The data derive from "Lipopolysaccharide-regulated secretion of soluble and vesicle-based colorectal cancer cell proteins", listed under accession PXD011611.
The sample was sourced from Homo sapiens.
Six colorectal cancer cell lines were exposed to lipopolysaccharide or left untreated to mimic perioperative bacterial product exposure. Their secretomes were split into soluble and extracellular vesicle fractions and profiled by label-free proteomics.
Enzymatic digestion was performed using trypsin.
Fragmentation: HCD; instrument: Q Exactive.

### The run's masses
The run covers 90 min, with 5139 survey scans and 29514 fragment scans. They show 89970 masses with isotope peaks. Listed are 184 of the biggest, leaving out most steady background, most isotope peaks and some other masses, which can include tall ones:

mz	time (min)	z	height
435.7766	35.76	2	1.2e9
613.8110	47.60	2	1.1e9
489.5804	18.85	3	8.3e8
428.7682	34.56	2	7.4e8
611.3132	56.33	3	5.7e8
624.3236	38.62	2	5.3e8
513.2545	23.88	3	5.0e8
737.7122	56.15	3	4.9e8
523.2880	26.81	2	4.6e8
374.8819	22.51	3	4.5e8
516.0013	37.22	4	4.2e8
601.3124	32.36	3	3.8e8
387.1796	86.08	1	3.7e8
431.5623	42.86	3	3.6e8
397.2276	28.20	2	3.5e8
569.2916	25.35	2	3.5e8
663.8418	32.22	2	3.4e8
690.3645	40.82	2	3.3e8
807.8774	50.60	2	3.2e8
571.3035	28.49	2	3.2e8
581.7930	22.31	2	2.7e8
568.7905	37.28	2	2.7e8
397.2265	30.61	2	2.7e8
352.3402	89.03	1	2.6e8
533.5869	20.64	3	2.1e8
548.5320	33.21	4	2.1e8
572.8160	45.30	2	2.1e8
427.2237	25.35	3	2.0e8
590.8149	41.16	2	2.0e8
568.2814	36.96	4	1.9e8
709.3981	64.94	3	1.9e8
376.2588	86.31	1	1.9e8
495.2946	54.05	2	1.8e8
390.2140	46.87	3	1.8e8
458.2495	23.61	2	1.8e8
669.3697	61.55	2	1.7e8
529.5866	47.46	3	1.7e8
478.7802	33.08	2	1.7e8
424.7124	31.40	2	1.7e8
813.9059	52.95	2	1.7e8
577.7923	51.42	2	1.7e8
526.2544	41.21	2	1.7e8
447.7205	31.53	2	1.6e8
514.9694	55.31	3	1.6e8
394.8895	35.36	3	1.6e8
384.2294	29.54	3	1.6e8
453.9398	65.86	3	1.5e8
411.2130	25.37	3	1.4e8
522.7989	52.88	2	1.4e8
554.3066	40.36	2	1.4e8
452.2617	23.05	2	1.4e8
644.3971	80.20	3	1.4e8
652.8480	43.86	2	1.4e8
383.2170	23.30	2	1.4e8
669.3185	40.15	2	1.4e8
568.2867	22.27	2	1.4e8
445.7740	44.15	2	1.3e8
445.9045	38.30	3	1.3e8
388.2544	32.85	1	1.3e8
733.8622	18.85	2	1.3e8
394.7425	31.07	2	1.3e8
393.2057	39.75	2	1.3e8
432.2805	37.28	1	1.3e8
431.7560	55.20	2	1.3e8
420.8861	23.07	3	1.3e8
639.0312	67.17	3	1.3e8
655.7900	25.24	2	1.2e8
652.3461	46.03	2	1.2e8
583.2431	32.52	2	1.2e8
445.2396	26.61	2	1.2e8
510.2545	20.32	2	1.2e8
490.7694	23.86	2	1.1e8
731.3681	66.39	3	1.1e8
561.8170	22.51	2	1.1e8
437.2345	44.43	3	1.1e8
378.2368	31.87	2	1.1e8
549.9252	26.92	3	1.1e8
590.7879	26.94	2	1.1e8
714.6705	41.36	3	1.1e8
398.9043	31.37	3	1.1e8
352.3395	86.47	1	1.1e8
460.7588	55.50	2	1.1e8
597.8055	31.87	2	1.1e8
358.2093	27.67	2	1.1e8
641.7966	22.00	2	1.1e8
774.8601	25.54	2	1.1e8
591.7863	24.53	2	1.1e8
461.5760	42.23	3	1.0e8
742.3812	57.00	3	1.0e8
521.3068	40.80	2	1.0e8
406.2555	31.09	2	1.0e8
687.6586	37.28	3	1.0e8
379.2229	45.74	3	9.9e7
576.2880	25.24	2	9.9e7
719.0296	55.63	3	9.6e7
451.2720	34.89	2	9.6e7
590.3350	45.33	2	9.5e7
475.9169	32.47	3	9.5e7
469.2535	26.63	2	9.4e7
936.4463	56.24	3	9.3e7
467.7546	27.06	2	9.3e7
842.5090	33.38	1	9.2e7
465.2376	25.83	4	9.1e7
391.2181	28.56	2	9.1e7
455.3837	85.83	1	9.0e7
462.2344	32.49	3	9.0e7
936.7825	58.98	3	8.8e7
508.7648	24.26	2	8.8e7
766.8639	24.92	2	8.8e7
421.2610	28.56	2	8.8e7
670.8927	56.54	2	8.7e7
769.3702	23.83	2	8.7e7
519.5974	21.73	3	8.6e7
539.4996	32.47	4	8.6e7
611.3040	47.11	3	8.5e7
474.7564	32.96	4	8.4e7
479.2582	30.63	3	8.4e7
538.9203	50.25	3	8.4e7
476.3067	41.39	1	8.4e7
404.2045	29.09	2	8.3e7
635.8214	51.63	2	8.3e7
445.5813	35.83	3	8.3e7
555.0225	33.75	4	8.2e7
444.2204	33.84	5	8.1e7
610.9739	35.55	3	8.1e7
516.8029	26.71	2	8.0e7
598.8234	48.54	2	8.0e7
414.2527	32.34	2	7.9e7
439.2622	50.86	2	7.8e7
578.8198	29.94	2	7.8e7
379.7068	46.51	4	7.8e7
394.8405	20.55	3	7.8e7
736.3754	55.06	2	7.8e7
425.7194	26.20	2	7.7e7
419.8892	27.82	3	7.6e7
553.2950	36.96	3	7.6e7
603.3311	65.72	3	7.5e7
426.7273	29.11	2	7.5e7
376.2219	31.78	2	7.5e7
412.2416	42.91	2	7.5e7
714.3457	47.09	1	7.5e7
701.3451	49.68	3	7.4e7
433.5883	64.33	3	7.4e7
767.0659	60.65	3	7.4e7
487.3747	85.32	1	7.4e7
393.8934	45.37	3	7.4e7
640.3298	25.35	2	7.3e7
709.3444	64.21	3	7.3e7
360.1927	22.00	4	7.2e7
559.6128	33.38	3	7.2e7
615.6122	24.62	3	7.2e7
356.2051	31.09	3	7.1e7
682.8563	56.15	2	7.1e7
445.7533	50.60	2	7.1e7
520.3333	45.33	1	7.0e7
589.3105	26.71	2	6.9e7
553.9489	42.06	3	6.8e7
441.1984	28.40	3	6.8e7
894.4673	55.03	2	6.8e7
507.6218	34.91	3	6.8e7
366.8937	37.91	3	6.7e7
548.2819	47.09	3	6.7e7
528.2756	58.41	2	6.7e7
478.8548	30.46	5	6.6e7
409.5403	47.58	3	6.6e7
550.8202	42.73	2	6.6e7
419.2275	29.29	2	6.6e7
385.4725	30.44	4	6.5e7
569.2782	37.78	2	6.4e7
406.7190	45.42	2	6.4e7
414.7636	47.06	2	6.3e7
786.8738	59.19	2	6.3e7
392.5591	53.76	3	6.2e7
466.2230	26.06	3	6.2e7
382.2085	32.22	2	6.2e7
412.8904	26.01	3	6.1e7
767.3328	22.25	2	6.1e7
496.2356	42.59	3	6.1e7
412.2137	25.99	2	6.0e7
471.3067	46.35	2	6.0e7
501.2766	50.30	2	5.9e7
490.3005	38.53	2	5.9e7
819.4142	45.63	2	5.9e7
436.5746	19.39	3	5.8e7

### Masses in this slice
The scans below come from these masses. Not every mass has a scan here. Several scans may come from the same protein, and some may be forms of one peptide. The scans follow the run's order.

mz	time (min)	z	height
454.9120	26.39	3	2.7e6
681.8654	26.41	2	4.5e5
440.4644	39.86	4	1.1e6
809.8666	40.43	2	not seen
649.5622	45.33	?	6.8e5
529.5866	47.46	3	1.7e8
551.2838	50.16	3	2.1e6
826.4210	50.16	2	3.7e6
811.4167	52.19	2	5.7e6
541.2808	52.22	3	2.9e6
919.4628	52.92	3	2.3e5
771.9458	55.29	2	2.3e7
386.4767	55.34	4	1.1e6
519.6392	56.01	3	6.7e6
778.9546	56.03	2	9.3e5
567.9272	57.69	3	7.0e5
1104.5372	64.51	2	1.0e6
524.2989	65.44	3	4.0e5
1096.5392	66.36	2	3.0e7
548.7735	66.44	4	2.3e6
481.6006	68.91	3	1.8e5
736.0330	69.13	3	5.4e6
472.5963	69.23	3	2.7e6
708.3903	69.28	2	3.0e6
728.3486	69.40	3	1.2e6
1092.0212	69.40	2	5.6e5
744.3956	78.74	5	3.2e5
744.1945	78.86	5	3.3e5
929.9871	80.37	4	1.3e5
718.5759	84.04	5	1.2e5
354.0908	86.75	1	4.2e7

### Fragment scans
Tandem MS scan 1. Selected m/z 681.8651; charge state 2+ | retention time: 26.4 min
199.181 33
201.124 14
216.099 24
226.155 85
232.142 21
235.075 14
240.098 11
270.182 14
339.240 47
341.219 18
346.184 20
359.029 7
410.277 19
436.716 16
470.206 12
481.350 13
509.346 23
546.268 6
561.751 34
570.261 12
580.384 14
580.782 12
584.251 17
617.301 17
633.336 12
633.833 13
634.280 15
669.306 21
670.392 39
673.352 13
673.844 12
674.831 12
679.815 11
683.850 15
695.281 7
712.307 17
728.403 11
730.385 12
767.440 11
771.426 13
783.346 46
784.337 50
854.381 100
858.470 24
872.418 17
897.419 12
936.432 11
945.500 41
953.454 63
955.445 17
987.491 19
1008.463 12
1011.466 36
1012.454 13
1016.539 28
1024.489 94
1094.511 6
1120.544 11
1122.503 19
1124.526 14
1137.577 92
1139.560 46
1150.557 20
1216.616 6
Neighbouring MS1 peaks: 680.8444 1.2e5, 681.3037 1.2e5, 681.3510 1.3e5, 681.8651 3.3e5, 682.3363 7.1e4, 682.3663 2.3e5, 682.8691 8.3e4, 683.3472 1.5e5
ID: PKIAVAAQNC(+57.02)YK
Confidence in the match: 99%
Source protein: Triosephosphate isomerase (TPI1, P60174)
Labelled peaks: y7 at 854.381; y9 at 1024.489; y10 at 1137.577; b2 at 226.155; y8 at 953.454; b3 at 339.240; y6 at 783.346; b5 at 509.346; b4 at 410.277; y5 at 712.307; y4 at 584.251; b6 at 580.384; a5 at 481.350; y11 2+ 13C at 633.833; precursor-NH3 2+ at 673.352; y3 at 470.206; y11 2+ at 633.336; y10-NH3 at 1120.544; y8-NH3 at 936.432; y5-NH3 at 695.281; b11 at 1216.616

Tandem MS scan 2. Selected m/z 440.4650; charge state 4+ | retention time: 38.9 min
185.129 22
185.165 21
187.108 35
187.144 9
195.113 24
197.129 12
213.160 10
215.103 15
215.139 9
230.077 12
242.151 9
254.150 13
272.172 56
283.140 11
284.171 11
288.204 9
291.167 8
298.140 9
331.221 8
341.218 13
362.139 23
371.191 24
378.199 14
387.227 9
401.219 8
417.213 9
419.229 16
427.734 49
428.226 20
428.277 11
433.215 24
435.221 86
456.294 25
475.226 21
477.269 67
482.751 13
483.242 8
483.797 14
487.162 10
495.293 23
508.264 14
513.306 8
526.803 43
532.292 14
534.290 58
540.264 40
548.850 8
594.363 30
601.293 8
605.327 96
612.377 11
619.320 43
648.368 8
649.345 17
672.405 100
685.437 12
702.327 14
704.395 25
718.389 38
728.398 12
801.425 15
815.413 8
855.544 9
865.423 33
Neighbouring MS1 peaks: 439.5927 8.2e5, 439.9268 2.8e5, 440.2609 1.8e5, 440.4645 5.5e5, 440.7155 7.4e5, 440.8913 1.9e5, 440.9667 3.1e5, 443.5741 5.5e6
ID: DC(+57.02)GATW(+15.99)VVLGHSERR
Confidence in the match: 40%
Competing matches: other, probability 60%
Source protein: Triosephosphate isomerase (TPI1, P60174), if the peptide is right
Labelled peaks: y8 2+ at 477.269; y7 2+ at 427.734; y9 2+ at 526.803; y6 2+ at 371.191; b5-H2O at 487.162; y2 at 331.221

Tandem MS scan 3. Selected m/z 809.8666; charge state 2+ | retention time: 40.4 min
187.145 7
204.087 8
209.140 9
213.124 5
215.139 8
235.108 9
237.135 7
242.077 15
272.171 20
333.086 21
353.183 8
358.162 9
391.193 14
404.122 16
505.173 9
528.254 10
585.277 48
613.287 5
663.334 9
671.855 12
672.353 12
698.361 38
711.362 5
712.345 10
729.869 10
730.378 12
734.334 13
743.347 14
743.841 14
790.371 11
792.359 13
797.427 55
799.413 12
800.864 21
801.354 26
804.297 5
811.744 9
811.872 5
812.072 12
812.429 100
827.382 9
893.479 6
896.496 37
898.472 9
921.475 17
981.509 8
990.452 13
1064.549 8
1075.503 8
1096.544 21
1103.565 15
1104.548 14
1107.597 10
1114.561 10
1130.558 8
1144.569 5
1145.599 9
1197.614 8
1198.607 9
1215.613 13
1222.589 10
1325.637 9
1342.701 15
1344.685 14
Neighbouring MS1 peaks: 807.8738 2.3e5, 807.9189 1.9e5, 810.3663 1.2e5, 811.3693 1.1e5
ID: DC(+57.02)GATW(+31.99)VVLGHSER
Confidence in the match: 90%
Source protein: Triosephosphate isomerase (TPI1, P60174)
Labelled peaks: y7 at 797.427; y5 at 585.277; y6 at 698.361; y8 at 896.496; precursor-NH3 2+ at 801.354; y9-H2O at 1096.544; b3 at 333.086; precursor-H2O 2+ at 800.864; b4 at 404.122; y3 at 391.193; y13-NH3 2+ at 743.841; y13-H2O 2+ at 743.347; y10 at 1215.613; y9 at 1114.561; y4 at 528.254; b5 at 505.173; y12-H2O 2+ at 663.334; y10-H2O 13C at 1198.607; y10-H2O at 1197.614; b7-H2O at 804.297

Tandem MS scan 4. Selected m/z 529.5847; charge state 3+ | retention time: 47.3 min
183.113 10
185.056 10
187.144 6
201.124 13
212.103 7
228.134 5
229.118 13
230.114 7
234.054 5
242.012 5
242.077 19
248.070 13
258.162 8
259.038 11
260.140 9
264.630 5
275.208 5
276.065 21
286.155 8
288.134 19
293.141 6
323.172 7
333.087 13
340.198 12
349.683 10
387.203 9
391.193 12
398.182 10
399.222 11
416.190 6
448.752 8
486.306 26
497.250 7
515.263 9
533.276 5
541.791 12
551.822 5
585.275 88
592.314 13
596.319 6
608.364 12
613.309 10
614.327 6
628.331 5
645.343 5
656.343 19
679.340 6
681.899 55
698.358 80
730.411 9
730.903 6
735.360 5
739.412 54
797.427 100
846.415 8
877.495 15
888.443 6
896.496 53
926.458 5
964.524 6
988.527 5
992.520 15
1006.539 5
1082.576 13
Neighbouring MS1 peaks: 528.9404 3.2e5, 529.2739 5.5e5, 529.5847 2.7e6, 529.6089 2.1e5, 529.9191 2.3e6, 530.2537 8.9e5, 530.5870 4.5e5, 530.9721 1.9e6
Against scan 3, the neutral mass is about 31.99 Da lighter. Recurring here: that scan's b3, y3, y5, y6, y7 and y8. Shifted by that mass: that scan's y9 to 1082.576.
ID: DC(+57.02)GATWVVLGHSER
Confidence in the match: 99%
Source protein: Triosephosphate isomerase (TPI1, P60174)
Labelled peaks: y7 at 797.427; y5 at 585.275; y6 at 698.358; y8 at 896.496; b2 at 276.065; y12 2+ at 656.343; int(TW) at 288.134; y10 2+ at 592.314; y9 at 1082.576; a2 at 248.070; b3 at 333.087; y3 at 391.193; y9 2+ at 541.791; y6 2+ at 349.683; int(TW-CO) at 260.140; int(TWV) at 387.203; int(WV) at 286.155; y8 2+ at 448.752; int(WV-CO) at 258.162; int(GAT) at 230.114; int(GAT-H2O) at 212.103; int(GATW) at 416.190; y5 2+ at 293.141; y4 2+ at 264.630; y9-NH3 2+ at 533.276

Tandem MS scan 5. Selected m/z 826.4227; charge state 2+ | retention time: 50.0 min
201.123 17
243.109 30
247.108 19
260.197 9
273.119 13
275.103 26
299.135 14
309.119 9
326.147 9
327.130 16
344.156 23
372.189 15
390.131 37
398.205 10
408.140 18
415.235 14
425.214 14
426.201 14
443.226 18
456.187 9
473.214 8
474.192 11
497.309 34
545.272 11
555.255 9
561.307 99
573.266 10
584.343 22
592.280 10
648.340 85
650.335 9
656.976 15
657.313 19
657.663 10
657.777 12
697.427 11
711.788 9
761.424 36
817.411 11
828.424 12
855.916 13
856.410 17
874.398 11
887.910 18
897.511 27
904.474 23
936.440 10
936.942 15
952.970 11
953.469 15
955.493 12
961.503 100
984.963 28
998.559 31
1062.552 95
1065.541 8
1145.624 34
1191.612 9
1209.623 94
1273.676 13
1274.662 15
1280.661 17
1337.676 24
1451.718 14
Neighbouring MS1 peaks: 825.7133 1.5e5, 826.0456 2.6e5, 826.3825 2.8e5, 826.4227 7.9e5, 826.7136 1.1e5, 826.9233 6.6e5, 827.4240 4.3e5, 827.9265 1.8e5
ID: VTNGAFTGE(+14.02)ISPGM(+15.99)IK
Confidence in the match: 70%
Competing matches: VTNGAFTGE(+14.02)ISP(+15.99)GMIK, probability 15%
Source protein: Triosephosphate isomerase (TPI1, P60174)
Labelled peaks (top candidate): y9 at 961.503; y5 at 561.307; y10 at 1062.552; y11 at 1209.623; y6 at 648.340; y7 at 761.424; y5-CH4SO at 497.309; y11-CH4SO at 1145.624; y10-CH4SO at 998.559; int(NGA) at 243.109; y9-CH4SO at 897.511; y13 at 1337.676; int(TNGA) at 344.156; y6-CH4SO at 584.343; b5 at 443.226; b2 at 201.123; y12 at 1280.661; b4 at 372.189; b5-NH3 at 426.201; b5-H2O at 425.214; y14 at 1451.718; y13-CH4SO at 1273.676; int(TNG) at 273.119; precursor-H2O 2+ at 817.411; b9-NH3 at 874.398; y7-CH4SO at 697.427; b6-NH3 at 573.266; y11-H2O at 1191.612; y2 at 260.197

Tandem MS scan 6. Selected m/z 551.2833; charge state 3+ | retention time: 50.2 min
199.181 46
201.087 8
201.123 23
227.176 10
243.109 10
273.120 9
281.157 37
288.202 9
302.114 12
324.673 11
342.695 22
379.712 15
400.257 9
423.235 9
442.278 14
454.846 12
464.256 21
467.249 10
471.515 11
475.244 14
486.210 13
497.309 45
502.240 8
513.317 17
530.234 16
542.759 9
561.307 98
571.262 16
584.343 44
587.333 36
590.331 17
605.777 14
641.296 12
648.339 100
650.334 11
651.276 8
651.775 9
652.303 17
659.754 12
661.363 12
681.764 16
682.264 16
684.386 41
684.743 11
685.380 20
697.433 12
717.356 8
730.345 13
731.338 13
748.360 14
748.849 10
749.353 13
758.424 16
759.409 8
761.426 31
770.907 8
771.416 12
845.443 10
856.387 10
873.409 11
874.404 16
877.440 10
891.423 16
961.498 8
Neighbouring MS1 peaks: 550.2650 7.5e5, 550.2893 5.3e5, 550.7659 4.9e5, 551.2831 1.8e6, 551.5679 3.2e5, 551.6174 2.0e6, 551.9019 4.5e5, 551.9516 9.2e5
ID: VTNGAFTGE(+14.02)ISPGM(+15.99)IK
Confidence in the match: 40%
Competing matches: other, probability 60%
Source protein: Triosephosphate isomerase (TPI1, P60174), if the peptide is right
Labelled peaks: y6 at 648.339; y5 at 561.307; y5-CH4SO at 497.309; y6-CH4SO at 584.343; y5 2+ at 281.157; y7 at 761.426; b2 at 201.123; y4 at 464.256; b9-NH3 at 874.404; b9 at 891.423; b8 at 748.360; b8-NH3 at 731.338; b8-H2O at 730.345; y6 2+ at 324.673; b9-H2O at 873.409; int(NGA) at 243.109; y4-CH4SO at 400.257; int(TNG) at 273.120; y14-H2O 2+ at 717.356; y9 at 961.498

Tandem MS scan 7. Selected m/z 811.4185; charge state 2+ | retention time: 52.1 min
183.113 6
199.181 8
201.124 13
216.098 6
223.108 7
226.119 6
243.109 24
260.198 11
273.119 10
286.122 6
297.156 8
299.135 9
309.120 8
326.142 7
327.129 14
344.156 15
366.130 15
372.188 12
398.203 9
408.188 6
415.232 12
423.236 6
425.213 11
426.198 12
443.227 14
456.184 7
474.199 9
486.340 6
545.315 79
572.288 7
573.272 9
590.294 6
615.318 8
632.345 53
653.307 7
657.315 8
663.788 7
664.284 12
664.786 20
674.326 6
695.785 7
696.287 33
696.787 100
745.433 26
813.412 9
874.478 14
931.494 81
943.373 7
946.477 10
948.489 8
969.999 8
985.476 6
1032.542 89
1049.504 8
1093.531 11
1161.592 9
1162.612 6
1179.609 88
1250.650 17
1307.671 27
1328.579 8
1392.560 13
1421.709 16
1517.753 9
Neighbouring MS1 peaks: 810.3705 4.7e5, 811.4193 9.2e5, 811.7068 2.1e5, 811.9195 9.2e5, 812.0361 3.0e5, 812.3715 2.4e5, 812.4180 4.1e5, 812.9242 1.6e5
ID: VTNGAFTGEISPGMIK
Confidence in the match: 99%
Source protein: Triosephosphate isomerase (TPI1, P60174)
Labelled peaks: y10 at 1032.542; y11 at 1179.609; y9 at 931.494; y5 at 545.315; y6 at 632.345; y13 at 1307.671; y7 at 745.433; int(NGA) at 243.109; y12 at 1250.650; y14 at 1421.709; int(TNGA) at 344.156; y8 at 874.478; b5 at 443.227; b2 at 201.124; a5 at 415.232; b4 at 372.188; b5-NH3 at 426.198; b5-H2O at 425.213; y2 at 260.198; int(TNG) at 273.119; b6-NH3 at 573.272; y11-H2O at 1161.592; b3-H2O at 297.156; y6-NH3 at 615.318; b6-H2O at 572.288; b2-H2O at 183.113; int(TN) at 216.098; b6 at 590.294; int(PGM) at 286.122

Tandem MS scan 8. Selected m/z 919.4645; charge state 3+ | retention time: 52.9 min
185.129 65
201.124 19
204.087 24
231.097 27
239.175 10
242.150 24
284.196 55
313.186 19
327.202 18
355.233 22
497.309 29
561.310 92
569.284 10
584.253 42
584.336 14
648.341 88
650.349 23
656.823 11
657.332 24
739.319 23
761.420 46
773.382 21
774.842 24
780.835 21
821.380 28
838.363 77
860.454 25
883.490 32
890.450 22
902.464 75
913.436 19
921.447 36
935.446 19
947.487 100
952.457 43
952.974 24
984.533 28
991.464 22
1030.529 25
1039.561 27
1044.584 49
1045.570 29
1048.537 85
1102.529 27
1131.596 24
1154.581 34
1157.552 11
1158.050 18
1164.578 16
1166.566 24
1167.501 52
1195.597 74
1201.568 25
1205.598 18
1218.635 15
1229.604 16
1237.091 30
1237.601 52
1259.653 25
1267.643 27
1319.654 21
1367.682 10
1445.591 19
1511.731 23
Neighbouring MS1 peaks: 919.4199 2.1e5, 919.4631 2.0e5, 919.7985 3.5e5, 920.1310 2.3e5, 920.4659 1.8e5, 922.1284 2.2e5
ID: IAVAAQNC(+57.02)YKVTNGAFTGEISPGM(+15.99)IK
Confidence in the match: 99%
Source protein: Triosephosphate isomerase (TPI1, P60174)
Labelled peaks: y9 at 947.487; y5 at 561.310; y6 at 648.341; y10 at 1048.537; y11 at 1195.597; b2 at 185.129; b3 at 284.196; y23 2+ 13C at 1237.601; y7 at 761.420; y9-CH4SO at 883.490; y23 2+ at 1237.091; y5-CH4SO at 497.309; y10-CH4SO at 984.533; b10-NH3 at 1102.529; y10-H2O at 1030.529; y13-CH4SO at 1259.653; y22 2+ at 1201.568; y11-CH4SO at 1131.596; int(AVA) at 242.150; b23-H2O 2+ at 1166.566; b7-H2O at 650.349; b4 at 355.233; y8 at 890.450; b9 at 991.464; b12 at 1319.654; int(VT) at 201.124; int(AVAA) at 313.186; y21-NH3 2+ 13C at 1158.050; b11 at 1218.635; y6-CH4SO at 584.336; y21-NH3 2+ at 1157.552

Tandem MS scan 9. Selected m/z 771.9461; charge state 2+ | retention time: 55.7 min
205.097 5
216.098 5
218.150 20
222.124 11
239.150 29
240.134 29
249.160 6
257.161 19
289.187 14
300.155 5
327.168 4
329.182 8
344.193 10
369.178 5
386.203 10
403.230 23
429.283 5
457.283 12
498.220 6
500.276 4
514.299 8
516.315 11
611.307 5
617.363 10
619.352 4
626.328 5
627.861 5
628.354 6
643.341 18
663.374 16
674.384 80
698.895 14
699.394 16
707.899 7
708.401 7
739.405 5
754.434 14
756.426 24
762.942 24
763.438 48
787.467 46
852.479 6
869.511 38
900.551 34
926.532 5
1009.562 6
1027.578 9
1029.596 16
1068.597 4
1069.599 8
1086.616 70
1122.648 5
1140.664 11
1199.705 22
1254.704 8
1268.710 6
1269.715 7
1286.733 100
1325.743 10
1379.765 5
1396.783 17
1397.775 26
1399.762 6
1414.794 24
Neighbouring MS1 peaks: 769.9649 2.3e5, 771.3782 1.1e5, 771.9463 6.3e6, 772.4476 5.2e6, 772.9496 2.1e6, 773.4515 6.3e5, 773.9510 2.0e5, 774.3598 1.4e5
ID: KQSLGELIGTLNAAK
Confidence in the match: 99%
Source protein: Triosephosphate isomerase (TPI1, P60174)
Labelled peaks: y13 at 1286.733; y7 at 674.384; y11 at 1086.616; precursor-NH3 2+ at 763.438; y8 at 787.467; b8 at 869.511; y9 at 900.551; b2-NH3 at 240.134; b2-H2O at 239.150; y14-NH3 at 1397.775; b7 at 756.426; precursor-H2O 2+ at 762.942; y14 at 1414.794; y4 at 403.230; y12 at 1199.705; y2 at 218.150; b2 at 257.161; b6 at 643.341; b14 at 1396.783; b13 2+ at 663.374; y10 at 1029.596; b14 2+ 13C at 699.394; y3 at 289.187; b14 2+ at 698.895; y5 at 516.315; b11 at 1140.664; b13 at 1325.743; b3 at 344.193; y6 at 617.363; y4-NH3 at 386.203; b10 at 1027.578; b5 at 514.299; b12 at 1254.704; y7-NH3 2+ at 329.182; y11-NH3 at 1069.599; y14 2+ 13C at 708.401; y13-NH3 at 1269.715; y14 2+ at 707.899; b8-NH3 at 852.479; b10-H2O at 1009.562; b9 at 926.532; int(QS) at 216.098; int(LGE) at 300.155; b12 2+ at 627.861; b7-NH3 at 739.405; b11-H2O at 1122.648; b14-NH3 at 1379.765; y11-H2O at 1068.597; b3-NH3 at 327.168

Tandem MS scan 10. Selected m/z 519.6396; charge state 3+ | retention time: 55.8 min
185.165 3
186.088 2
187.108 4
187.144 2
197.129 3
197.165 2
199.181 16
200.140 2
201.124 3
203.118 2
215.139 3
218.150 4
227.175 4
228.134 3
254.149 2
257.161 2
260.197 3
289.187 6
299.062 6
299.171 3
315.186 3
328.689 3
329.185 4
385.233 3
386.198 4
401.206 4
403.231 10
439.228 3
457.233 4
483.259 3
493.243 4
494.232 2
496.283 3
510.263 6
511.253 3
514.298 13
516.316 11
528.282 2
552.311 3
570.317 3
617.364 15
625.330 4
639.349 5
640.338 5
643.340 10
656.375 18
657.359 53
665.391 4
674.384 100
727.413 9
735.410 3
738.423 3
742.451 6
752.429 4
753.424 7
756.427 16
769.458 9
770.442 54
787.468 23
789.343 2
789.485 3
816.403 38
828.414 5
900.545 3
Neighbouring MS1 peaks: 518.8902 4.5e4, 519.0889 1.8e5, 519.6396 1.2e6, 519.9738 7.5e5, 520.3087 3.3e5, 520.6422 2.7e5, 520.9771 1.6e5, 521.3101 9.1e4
Compared with scan 9, the neutral mass is about 14.02 Da heavier. The peaks in common include that scan's y2, y3, y4, y5, y6, y7, y8 and y9. Moved by the same mass: scan 9's b6 to 657.359, b7 to 770.442.
ID: KQSLGE(+14.02)LIGTLNAAK
Confidence in the match: 90%
Source protein: Triosephosphate isomerase (TPI1, P60174)
Labelled peaks: y7 at 674.384; b7 at 770.442; b6 at 657.359; y8 at 787.468; y7-H2O at 656.375; int(LI-CO) at 199.181; y6 at 617.364; b5 at 514.298; y5 at 516.316; y4 at 403.231; y8-H2O at 769.458; b7-NH3 at 753.424; y3 at 289.187; a7 at 742.451; b6-H2O at 639.349; b6-NH3 at 640.338; b7-H2O at 752.429; int(LI) at 227.175; int(SLGE(+14.02)) at 401.206; b6 2+ at 329.185; y2 at 218.150; y8-H2O 2+ at 385.233; int(LNA) at 299.171; y2-NH3 at 201.124; int(TL-H2O) at 197.129; y9 at 900.545; y7-H2O 2+ at 328.689; int(TL) at 215.139; int(LN) at 228.134; b5-H2O at 496.283; int(TL-CO) at 187.144; b2 at 257.161; y2-H2O at 200.140; int(NA) at 186.088

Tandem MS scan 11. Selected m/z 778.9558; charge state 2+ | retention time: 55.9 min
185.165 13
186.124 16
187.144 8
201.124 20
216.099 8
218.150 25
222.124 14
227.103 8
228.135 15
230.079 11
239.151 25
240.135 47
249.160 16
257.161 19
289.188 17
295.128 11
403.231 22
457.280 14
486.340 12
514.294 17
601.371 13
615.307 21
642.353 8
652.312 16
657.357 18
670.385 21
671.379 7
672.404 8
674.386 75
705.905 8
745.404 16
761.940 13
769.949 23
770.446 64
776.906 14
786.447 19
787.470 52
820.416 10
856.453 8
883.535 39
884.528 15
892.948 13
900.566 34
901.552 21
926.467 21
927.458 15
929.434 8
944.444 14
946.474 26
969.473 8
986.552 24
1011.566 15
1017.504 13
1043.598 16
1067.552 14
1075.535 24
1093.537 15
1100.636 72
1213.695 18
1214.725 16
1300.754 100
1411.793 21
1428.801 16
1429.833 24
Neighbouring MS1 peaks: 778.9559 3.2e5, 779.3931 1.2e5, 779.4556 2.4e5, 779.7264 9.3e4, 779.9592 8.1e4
The same neutral mass as scan 10, at another charge and at about the same time. The peaks in common include that scan's b6, b7, y2, y3, y4, y7, y8 and y9.
ID: KQSLGE(+14.02)LIGTLNAAK
Confidence in the match: 90%
Source protein: Triosephosphate isomerase (TPI1, P60174)
Labelled peaks: y13 at 1300.754; y7 at 674.386; y11 at 1100.636; b7 at 770.446; y8 at 787.470; b2-NH3 at 240.135; b8 at 883.535; y9 at 900.566; y2 at 218.150; b2-H2O at 239.151; precursor-H2O 2+ at 769.949; y4 at 403.231; b13 2+ at 670.385; y14-NH3 at 1411.793; y2-NH3 at 201.124; b2 at 257.161; b6 at 657.357; b5 at 514.294; y3 at 289.188; y14 at 1428.801; int(LN) at 228.135; b4 at 457.280; b14 2+ at 705.905; int(QS) at 216.099

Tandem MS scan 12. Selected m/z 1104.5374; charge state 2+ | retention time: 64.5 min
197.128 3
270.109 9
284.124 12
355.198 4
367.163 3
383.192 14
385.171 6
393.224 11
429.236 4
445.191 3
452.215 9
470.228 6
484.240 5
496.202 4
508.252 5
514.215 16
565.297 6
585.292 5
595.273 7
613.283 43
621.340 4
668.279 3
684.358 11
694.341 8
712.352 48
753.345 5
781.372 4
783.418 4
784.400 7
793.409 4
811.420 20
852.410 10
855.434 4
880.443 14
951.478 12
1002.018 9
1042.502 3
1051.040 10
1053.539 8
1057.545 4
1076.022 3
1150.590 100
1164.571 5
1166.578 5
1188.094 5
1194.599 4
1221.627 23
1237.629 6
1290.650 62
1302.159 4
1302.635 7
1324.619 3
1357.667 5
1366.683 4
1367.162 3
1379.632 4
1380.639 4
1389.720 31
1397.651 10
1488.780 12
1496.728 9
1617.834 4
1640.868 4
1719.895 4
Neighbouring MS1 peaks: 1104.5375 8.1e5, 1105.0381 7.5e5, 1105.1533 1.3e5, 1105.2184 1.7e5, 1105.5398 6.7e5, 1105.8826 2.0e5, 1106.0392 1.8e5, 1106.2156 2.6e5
ID: VPADTEVVC(+57.02)AP(+15.99)PTAYIDFAR
Confidence in the match: 50%
Competing matches: other, probability 50%
Source protein: Triosephosphate isomerase (TPI1, P60174), if the peptide is right
Labelled peaks: b7 at 712.352; b6 at 613.283; b8 at 811.420; int(PADTE) at 514.215; b4 at 383.192; int(PAD) at 284.124; y3 at 393.224; a7 at 684.358; y12 at 1397.651; y13 at 1496.728; b7-H2O at 694.341; y9 at 1053.539; b6-H2O at 595.273; y6 at 784.400; y11 at 1237.629; int(PADT) at 385.171; y4 at 508.252; a6 at 585.292; y10 at 1166.578; b5 at 484.240; y12-H2O 13C at 1380.639; int(TEVV) at 429.236; a4 at 355.198; b8-H2O at 793.409; y12-H2O at 1379.632; y5 at 621.340; y7 at 855.434; b2 at 197.128; int(DTEV) at 445.191

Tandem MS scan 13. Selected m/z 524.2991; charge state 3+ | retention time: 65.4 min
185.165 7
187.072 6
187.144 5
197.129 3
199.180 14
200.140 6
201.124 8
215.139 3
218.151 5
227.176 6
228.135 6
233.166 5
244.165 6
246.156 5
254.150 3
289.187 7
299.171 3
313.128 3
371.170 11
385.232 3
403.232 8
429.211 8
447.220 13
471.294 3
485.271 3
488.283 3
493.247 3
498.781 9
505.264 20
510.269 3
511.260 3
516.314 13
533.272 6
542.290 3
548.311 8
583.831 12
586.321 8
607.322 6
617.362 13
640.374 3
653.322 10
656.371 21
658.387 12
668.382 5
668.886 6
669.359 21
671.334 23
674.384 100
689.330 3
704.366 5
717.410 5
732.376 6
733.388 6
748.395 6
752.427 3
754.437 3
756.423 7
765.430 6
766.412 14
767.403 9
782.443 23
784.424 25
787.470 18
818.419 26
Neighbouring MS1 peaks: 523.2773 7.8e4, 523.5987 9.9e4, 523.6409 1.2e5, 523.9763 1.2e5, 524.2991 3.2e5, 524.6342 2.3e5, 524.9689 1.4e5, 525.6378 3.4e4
ID: (+27.99)-KQSLGELIGTLNAAK
Confidence in the match: 35%
Competing matches: KQS(+27.99)LGELIGTLNAAK, probability 30%; K(+27.99)QSLGELIGTLNAAK, probability 20%; other, probability 15%
Source protein: Triosephosphate isomerase (TPI1, P60174)
Labelled peaks (top candidate): y7 at 674.384; b7 at 784.424; b6 at 671.334; y7-H2O at 656.371; y8 at 787.470; int(LI-CO) at 199.180; b7-H2O at 766.412; y6 at 617.362; y5 at 516.314; b6-H2O at 653.322; b7-NH3 at 767.403; y4 at 403.232; y2-NH3 at 201.124; y3 at 289.187; a7 at 756.423; int(LN) at 228.135; int(GE) at 187.072; int(LI) at 227.176; y2-H2O at 200.140; y2 at 218.151; int(TL-CO) at 187.144; b14-NH3 2+ at 704.366; b4 at 485.271; y8-H2O 2+ at 385.232; b5 at 542.290; int(TL-H2O) at 197.129; int(TL) at 215.139; int(LNA) at 299.171

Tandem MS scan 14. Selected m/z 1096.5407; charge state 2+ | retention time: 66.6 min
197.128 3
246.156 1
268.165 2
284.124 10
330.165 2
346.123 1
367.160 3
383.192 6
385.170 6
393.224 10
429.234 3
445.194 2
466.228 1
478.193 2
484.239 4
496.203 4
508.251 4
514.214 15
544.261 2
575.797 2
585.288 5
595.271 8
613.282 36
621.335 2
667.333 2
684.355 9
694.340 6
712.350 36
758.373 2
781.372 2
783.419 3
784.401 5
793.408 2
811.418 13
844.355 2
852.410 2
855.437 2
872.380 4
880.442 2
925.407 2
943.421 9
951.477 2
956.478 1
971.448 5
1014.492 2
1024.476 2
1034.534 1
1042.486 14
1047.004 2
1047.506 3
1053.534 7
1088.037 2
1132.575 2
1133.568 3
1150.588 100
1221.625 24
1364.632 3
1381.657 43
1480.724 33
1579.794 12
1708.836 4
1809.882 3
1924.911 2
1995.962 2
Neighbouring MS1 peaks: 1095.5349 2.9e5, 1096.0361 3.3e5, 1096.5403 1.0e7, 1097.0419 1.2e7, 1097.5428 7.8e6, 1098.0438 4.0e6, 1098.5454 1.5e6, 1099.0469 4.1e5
ID: VPADTEVVC(+57.02)APPTAYIDFAR
Confidence in the match: 99%
Source protein: Triosephosphate isomerase (TPI1, P60174)
Labelled peaks: y10 at 1150.588; y12 at 1381.657; b6 at 613.282; b7 at 712.350; y13 at 1480.724; y11 at 1221.625; int(PADTE) at 514.214; b10 at 1042.486; b8 at 811.418; y14 at 1579.794; int(PAD) at 284.124; y3 at 393.224; a7 at 684.355; b6-H2O at 595.271; y9 at 1053.534; b7-H2O at 694.340; b4 at 383.192; int(PADT) at 385.170; y6 at 784.401; a6 at 585.288; b9 at 971.448; y15 at 1708.836; y4 at 508.251; b5 at 484.239; y19 2+ 13C at 1047.506; y16 at 1809.882; y10-NH3 at 1133.568; b2 at 197.128; int(TEVV) at 429.234; a8 at 783.419; y12-NH3 at 1364.632; int(DTEV) at 445.194; y7 at 855.437; b8-H2O at 793.408; y18 at 1995.962; y5 at 621.335; int(TEV) at 330.165; b10-H2O at 1024.476; a10 at 1014.492; y19 2+ at 1047.004; y10 2+ at 575.797; b3 at 268.165; y10-H2O at 1132.575; y17 at 1924.911; b5-H2O at 466.228; y8 at 956.478; y2 at 246.156; int(DTE) at 346.123

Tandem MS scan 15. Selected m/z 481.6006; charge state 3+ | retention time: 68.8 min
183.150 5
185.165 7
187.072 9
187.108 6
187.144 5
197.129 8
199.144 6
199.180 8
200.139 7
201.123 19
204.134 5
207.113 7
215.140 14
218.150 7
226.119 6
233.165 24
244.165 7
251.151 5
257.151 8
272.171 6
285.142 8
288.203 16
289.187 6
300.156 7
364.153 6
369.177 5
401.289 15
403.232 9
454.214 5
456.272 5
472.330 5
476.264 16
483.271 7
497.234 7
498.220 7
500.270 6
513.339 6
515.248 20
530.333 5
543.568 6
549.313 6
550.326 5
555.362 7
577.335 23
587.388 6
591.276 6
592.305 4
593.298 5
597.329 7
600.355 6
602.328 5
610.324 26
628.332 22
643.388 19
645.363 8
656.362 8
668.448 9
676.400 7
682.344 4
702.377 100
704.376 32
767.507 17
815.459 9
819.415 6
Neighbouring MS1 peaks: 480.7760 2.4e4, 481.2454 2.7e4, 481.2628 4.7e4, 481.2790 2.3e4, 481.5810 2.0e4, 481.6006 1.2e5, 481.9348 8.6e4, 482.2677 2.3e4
Against scan 9, the neutral mass is about 100.10 Da lighter. Recurring here: that scan's y2, y3 and y4.
ID: QSLGELIGT(+27.99)LNAAK
Confidence in the match: 85%
Competing matches: other, probability 15%
Source protein: Triosephosphate isomerase (TPI1, P60174)
Labelled peaks: y7 at 702.377; b6-H2O at 610.324; b6 at 628.332; b5 at 515.248; y2-NH3 at 201.123; y8 at 815.459; y4 at 403.232; y6 at 645.363; y2 at 218.150; b5-H2O at 497.234; b5-NH3 at 498.220; y2-H2O at 200.139; int(LGE) at 300.156; y3 at 289.187; y9-NH3 2+ at 456.272; b4-NH3 at 369.177

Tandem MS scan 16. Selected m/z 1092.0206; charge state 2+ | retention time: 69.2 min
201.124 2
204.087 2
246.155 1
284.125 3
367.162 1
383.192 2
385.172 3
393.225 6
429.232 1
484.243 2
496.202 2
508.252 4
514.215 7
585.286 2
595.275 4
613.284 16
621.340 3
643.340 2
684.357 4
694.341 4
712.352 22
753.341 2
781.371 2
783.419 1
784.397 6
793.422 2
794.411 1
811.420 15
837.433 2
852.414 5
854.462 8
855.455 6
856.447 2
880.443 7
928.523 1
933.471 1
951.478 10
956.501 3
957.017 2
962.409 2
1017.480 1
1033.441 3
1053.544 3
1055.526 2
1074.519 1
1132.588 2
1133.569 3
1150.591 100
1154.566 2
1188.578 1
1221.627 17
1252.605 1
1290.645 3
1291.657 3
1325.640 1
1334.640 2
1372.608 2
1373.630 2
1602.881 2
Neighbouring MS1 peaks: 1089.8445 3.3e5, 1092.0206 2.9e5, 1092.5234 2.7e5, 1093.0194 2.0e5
Relative to scan 14, this peptide measures about 9.04 Da lighter. The peaks in common include scan 14's y2, y3, y4, y5, y6, y9, y10 and y11. Moved by the same mass: scan 14's b9 to 962.409, b10 to 1033.441, y12 to 1372.608.
ID: VPADTEVVC(+47.98)APPTAYIDFAR
Confidence in the match: 90%
Source protein: Triosephosphate isomerase (TPI1, P60174)
Labelled peaks: y10 at 1150.591; b7 at 712.352; y11 at 1221.627; b6 at 613.284; b8 at 811.420; int(PADTE) at 514.215; y6 at 784.397; y3 at 393.225; y4 at 508.252; b7-H2O at 694.341; b6-H2O at 595.275; a7 at 684.357; int(PAD) at 284.125; y5 at 621.340; b10 at 1033.441; y10-NH3 at 1133.569; y9 at 1053.544; y8 at 956.501; int(PADT) at 385.172; y10-H2O at 1132.588; b8-H2O at 793.422; b4 at 383.192; y12 at 1372.608; b5 at 484.243; b9 at 962.409; a6 at 585.286; y7-H2O at 837.433; int(TEVV) at 429.232; y2 at 246.155

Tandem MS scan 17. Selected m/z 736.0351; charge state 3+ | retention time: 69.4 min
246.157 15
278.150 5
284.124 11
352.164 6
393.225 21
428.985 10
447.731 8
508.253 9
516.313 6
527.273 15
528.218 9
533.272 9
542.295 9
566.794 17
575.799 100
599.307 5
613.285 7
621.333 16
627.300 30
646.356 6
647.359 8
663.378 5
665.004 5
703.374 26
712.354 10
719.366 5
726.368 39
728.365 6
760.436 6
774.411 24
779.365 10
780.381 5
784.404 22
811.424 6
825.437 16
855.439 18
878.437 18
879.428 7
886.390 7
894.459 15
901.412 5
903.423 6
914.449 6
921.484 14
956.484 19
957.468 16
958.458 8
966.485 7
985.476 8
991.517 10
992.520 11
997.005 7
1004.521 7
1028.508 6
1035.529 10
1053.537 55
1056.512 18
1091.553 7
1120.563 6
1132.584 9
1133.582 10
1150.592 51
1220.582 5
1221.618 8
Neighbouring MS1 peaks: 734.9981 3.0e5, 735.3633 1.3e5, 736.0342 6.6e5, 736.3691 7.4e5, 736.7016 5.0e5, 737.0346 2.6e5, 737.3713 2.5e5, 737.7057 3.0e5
ID: no peptide assigned

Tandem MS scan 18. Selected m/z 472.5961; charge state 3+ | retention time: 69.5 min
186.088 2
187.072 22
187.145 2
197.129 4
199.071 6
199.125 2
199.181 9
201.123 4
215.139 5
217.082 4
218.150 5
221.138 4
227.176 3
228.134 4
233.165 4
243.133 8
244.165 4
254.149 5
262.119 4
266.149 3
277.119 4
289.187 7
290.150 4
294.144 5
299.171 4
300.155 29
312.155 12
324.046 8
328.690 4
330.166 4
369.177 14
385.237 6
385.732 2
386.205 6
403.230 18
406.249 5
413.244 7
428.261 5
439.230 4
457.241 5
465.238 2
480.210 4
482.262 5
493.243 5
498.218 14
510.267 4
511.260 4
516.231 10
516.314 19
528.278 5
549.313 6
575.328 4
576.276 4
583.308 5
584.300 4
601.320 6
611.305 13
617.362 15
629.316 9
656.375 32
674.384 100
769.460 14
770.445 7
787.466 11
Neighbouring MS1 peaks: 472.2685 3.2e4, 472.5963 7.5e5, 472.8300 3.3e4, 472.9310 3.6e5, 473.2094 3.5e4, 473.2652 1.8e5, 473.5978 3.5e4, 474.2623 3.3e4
Relative to scan 15, this peptide measures about 27.01 Da lighter. The peaks in common include that scan's y2, y3 and y4.
ID: Q(+0.98)SLGELIGTLNAAK
Confidence in the match: 99%
Source protein: Triosephosphate isomerase (TPI1, P60174)
Labelled peaks: y7 at 674.384; y7-H2O at 656.375; int(LGE) at 300.155; int(GE) at 187.072; y5 at 516.314; y4 at 403.230; y6 at 617.362; b5-H2O at 498.218; y8-H2O at 769.460; b4-H2O at 369.177; b6-H2O at 611.305; b3-H2O at 312.155; y8 at 787.466; b5 at 516.231; b6 at 629.316; int(LI-CO) at 199.181; int(EL) at 243.133; y3 at 289.187; y8-NH3 at 770.445; a6 at 601.320; b2-H2O at 199.071; y4-NH3 at 386.205; int(TL) at 215.139; y2 at 218.150; y7-H2O 2+ at 328.690; int(TL-H2O) at 197.129; int(LN) at 228.134; y2-NH3 at 201.123; b3 at 330.166; int(LNA) at 299.171; b2 at 217.082; int(LI) at 227.176; int(TL-CO) at 187.145; int(NA) at 186.088

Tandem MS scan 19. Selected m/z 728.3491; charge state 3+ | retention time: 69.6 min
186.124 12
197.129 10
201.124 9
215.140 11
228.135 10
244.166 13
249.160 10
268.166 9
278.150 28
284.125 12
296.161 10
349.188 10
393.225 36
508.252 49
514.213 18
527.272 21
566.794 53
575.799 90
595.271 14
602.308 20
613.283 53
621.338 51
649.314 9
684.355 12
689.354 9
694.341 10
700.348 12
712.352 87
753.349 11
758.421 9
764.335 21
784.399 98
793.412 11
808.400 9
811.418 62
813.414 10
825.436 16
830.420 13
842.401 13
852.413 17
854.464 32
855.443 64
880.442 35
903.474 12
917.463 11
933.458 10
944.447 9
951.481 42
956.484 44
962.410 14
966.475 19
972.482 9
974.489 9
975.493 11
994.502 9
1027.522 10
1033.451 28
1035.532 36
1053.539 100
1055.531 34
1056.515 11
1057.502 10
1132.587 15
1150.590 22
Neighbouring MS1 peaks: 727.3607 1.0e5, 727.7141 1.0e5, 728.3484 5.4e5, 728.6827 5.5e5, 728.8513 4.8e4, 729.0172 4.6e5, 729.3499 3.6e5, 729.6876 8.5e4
The same neutral mass as scan 16, at another charge and at about the same time. Recurring here: scan 16's b10, y3, y4, y5, y6, y8, y9 and y10.
ID: VPADTEVVC(+47.98)APPTAYIDFAR
Confidence in the match: 90%
Source protein: Triosephosphate isomerase (TPI1, P60174)
Labelled peaks: y9 at 1053.539; y6 at 784.399; y10 2+ at 575.799; b7 at 712.352; y7 at 855.443; b8 at 811.418; b6 at 613.283; y10-H2O 2+ at 566.794; y5 at 621.338; y4 at 508.252; y8 at 956.484; y3 at 393.225; y9-H2O at 1035.532; int(PPT-H2O) at 278.150; b10 at 1033.451; y10 at 1150.590; y9 2+ at 527.272; y11-H2O 2+ at 602.308; int(PADTE) at 514.213; y10-H2O at 1132.587; b9 at 962.410; b6-H2O at 595.271; a7 at 684.355; int(PAD) at 284.125; b8-H2O at 793.412; int(PPT) at 296.161; b7-H2O at 694.341; b2 at 197.129; b3 at 268.166

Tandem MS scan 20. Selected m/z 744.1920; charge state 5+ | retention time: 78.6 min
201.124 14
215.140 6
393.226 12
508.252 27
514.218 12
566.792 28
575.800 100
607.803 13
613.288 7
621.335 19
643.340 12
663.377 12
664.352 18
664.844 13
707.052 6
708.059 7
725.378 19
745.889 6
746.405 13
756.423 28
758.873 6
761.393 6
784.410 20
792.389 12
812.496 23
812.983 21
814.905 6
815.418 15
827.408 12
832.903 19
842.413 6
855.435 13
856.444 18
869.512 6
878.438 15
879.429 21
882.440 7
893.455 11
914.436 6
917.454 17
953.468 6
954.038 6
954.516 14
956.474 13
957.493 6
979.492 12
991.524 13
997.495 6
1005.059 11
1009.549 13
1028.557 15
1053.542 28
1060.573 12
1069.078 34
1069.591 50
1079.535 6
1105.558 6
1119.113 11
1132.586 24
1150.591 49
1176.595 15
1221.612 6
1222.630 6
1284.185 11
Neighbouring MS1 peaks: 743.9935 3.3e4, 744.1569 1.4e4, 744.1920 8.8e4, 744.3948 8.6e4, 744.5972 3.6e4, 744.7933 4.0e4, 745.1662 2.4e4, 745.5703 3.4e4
ID: KQSLGELIGTLNAAKVPADTEVVC(+57.02)APPTAYIDFAR via the M+1 peak
Confidence in the match: 30%
Competing matches: KQSLGELIGTLN(+0.98)AAKVPADTEVVC(+57.02)APPTAYIDFAR, probability 25%; other, probability 45%
Source protein: Triosephosphate isomerase (TPI1, P60174), if the peptide is right
Labelled peaks (top candidate): y10 2+ at 575.800; y10 at 1150.591; b21 2+ at 1069.078; y10-H2O 2+ at 566.792; b7 at 756.423; y9 at 1053.542; y4 at 508.252; y10-H2O at 1132.586; y6 at 784.410; y5 at 621.335; y7 13C at 856.444; int(SL) at 201.124; b28 3+ at 954.516; y7 at 855.435; y8 at 956.474; b10-H2O at 1009.549; b21-NH3 2+ at 1060.573; b6 at 643.340; y3 at 393.226; b13 2+ at 663.377; int(PADTE) at 514.218; int(PADTEV) at 613.288; b19 2+ at 954.038; y23-H2O 2+ at 1222.630; b8 at 869.512; y11 at 1221.612; int(TL) at 215.140

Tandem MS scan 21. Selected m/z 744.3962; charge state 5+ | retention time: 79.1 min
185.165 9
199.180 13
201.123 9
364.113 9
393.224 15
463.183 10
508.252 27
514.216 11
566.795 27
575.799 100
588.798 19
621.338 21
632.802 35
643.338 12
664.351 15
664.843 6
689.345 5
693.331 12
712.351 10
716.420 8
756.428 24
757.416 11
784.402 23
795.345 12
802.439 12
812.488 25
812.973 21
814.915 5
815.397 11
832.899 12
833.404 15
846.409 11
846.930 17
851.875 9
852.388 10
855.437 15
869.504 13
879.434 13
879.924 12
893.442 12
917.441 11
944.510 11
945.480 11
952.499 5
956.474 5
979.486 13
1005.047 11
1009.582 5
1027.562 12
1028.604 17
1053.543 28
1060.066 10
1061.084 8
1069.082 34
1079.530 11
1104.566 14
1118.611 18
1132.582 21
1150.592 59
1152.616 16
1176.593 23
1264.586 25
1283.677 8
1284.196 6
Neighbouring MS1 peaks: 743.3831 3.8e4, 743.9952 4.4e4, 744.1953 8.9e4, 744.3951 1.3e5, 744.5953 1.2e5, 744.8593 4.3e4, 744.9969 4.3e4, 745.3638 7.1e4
ID: KQSLGELIGTLNAAKVPADTEVVC(+57.02)APPTAYIDFAR via the M+2 peak
Confidence in the match: 90%
Source protein: Triosephosphate isomerase (TPI1, P60174)
Labelled peaks: y10 2+ at 575.799; y10 at 1150.592; b21 2+ at 1069.082; y9 at 1053.543; y4 at 508.252; y10-H2O 2+ at 566.795; b16 2+ at 812.488; b7 at 756.428; y6 at 784.402; y5 at 621.338; y10-H2O at 1132.582; b22 2+ at 1118.611; y7 at 855.437; y3 at 393.224; b8 at 869.504; b6 at 643.338; b10 at 1027.562; int(PADTE) at 514.216; y15-NH3 2+ at 846.409; b21-H2O 2+ at 1060.066; int(SL) at 201.123; b25 2+ at 1283.677; y8 at 956.474; b10-H2O at 1009.582

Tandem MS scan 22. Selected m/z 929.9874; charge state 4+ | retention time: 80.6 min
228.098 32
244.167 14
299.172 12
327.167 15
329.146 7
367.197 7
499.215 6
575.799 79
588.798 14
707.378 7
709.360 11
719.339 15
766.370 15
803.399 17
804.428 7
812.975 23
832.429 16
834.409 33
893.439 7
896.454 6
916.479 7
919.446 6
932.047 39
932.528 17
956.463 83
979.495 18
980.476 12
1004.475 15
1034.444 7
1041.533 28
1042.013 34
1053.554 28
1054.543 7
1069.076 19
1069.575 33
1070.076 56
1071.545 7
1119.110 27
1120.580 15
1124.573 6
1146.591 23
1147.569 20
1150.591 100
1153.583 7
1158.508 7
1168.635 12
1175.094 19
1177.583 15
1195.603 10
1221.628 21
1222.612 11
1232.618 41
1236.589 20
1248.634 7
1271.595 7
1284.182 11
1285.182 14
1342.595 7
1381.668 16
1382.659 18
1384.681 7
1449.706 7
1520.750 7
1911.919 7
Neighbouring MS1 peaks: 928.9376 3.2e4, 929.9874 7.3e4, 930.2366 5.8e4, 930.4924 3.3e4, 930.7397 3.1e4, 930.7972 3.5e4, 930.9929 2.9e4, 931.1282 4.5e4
ID: KQSLGELIGTLN(+0.98)AAKVPADTEVVC(+57.02)APPTAYIDFAR
Confidence in the match: 25%
Competing matches: KQ(+0.98)SLGELIGTLNAAKVPADTEVVC(+57.02)APPTAYIDFAR, probability 25%; other, probability 50%
Source protein: Triosephosphate isomerase (TPI1, P60174), if the peptide is right
Labelled peaks (top candidate): y10 at 1150.591; y10 2+ at 575.799; b21 2+ 13C at 1070.076; b21 2+ at 1069.575; y9 at 1053.554; b22 2+ at 1119.110; b16 2+ at 812.975; y11 at 1221.628; y12 at 1381.668; b3-NH3 at 327.167; b23 2+ at 1168.635; y23-H2O 2+ at 1222.612; b25 2+ at 1284.182; int(APPT) at 367.197; y16-H2O 2+ at 896.454

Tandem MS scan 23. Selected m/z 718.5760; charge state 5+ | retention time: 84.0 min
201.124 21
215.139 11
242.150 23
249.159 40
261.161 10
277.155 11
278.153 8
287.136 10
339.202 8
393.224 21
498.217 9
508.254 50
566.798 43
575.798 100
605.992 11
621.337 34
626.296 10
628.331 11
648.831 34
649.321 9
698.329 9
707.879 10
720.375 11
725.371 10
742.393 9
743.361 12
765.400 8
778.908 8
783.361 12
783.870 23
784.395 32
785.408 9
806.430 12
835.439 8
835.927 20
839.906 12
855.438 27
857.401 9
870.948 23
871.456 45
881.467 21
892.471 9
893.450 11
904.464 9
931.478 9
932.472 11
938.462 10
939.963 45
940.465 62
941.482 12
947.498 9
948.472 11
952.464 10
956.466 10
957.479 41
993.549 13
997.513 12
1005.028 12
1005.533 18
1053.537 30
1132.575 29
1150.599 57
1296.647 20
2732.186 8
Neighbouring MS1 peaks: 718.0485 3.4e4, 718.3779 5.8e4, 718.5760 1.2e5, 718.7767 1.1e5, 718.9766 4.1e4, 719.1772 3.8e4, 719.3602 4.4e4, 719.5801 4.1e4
ID: QSLGELIGTLNAAKVPADTEVVC(+57.02)APPTAYIDFAR via the M+1 peak
Confidence in the match: 85%
Competing matches: other, probability 15%
Source protein: Triosephosphate isomerase (TPI1, P60174)
Labelled peaks: y10 2+ at 575.798; y10 at 1150.599; y4 at 508.254; y10-H2O 2+ at 566.798; y5 at 621.337; y6 at 784.395; y9 at 1053.537; y10-H2O at 1132.575; y7 at 855.438; y3 at 393.224; b9-H2O at 881.467; b20 2+ 13C at 1005.533; b20 2+ at 1005.028; b6 at 628.331; y8-H2O at 938.462; b5-NH3 at 498.217

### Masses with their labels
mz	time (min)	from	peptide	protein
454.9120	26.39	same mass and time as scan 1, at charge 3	PKIAVAAQNC(+57.02)YK	TPI1
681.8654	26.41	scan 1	PKIAVAAQNC(+57.02)YK	TPI1
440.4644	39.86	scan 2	DC(+57.02)GATW(+15.99)VVLGHSERR (only a guess)	TPI1, if the peptide is right
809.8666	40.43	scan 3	DC(+57.02)GATW(+31.99)VVLGHSER	TPI1
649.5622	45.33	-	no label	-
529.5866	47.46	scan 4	DC(+57.02)GATWVVLGHSER	TPI1
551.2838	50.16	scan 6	VTNGAFTGE(+14.02)ISPGM(+15.99)IK (only a guess)	TPI1, if the peptide is right
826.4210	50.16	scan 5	VTNGAFTGE(+14.02)ISPGM(+15.99)IK (site uncertain)	TPI1
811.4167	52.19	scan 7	VTNGAFTGEISPGMIK	TPI1
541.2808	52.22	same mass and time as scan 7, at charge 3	VTNGAFTGEISPGMIK	TPI1
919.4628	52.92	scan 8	IAVAAQNC(+57.02)YKVTNGAFTGEISPGM(+15.99)IK	TPI1
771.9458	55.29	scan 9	KQSLGELIGTLNAAK	TPI1
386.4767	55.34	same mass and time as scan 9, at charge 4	KQSLGELIGTLNAAK	TPI1
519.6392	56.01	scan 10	KQSLGE(+14.02)LIGTLNAAK	TPI1
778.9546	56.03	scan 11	KQSLGE(+14.02)LIGTLNAAK	TPI1
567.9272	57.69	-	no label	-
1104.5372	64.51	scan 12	VPADTEVVC(+57.02)AP(+15.99)PTAYIDFAR (uncertain)	TPI1, if the peptide is right
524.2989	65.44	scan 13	(+27.99)-KQSLGELIGTLNAAK (site uncertain)	TPI1
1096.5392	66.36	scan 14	VPADTEVVC(+57.02)APPTAYIDFAR	TPI1
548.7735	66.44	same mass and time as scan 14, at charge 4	VPADTEVVC(+57.02)APPTAYIDFAR	TPI1
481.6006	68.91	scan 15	QSLGELIGT(+27.99)LNAAK	TPI1
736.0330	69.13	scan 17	no label	-
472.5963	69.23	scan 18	Q(+0.98)SLGELIGTLNAAK	TPI1
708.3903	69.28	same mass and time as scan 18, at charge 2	Q(+0.98)SLGELIGTLNAAK	TPI1
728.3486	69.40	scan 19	VPADTEVVC(+47.98)APPTAYIDFAR	TPI1
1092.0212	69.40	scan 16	VPADTEVVC(+47.98)APPTAYIDFAR	TPI1
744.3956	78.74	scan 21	KQSLGELIGTLNAAKVPADTEVVC(+57.02)APPTAYIDFAR via the M+2 peak	TPI1
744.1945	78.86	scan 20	KQSLGELIGTLNAAKVPADTEVVC(+57.02)APPTAYIDFAR via the M+1 peak (only a guess)	TPI1, if the peptide is right
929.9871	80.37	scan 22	KQSLGELIGTLN(+0.98)AAKVPADTEVVC(+57.02)APPTAYIDFAR (only a guess)	TPI1, if the peptide is right
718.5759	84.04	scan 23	QSLGELIGTLNAAKVPADTEVVC(+57.02)APPTAYIDFAR via the M+1 peak	TPI1
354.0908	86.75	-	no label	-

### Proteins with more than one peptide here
- Scans 1, 3, 4, 5, 7, 8, 9, 10, 11, 13, 14, 15, 16, 18, 19, 21 and 23: 9 peptides of Triosephosphate isomerase (TPI1, P60174). These scans cover residues 19-53 and 58-99 of its 249 residues. Scans 2, 6, 12, 20 and 22 may belong here too.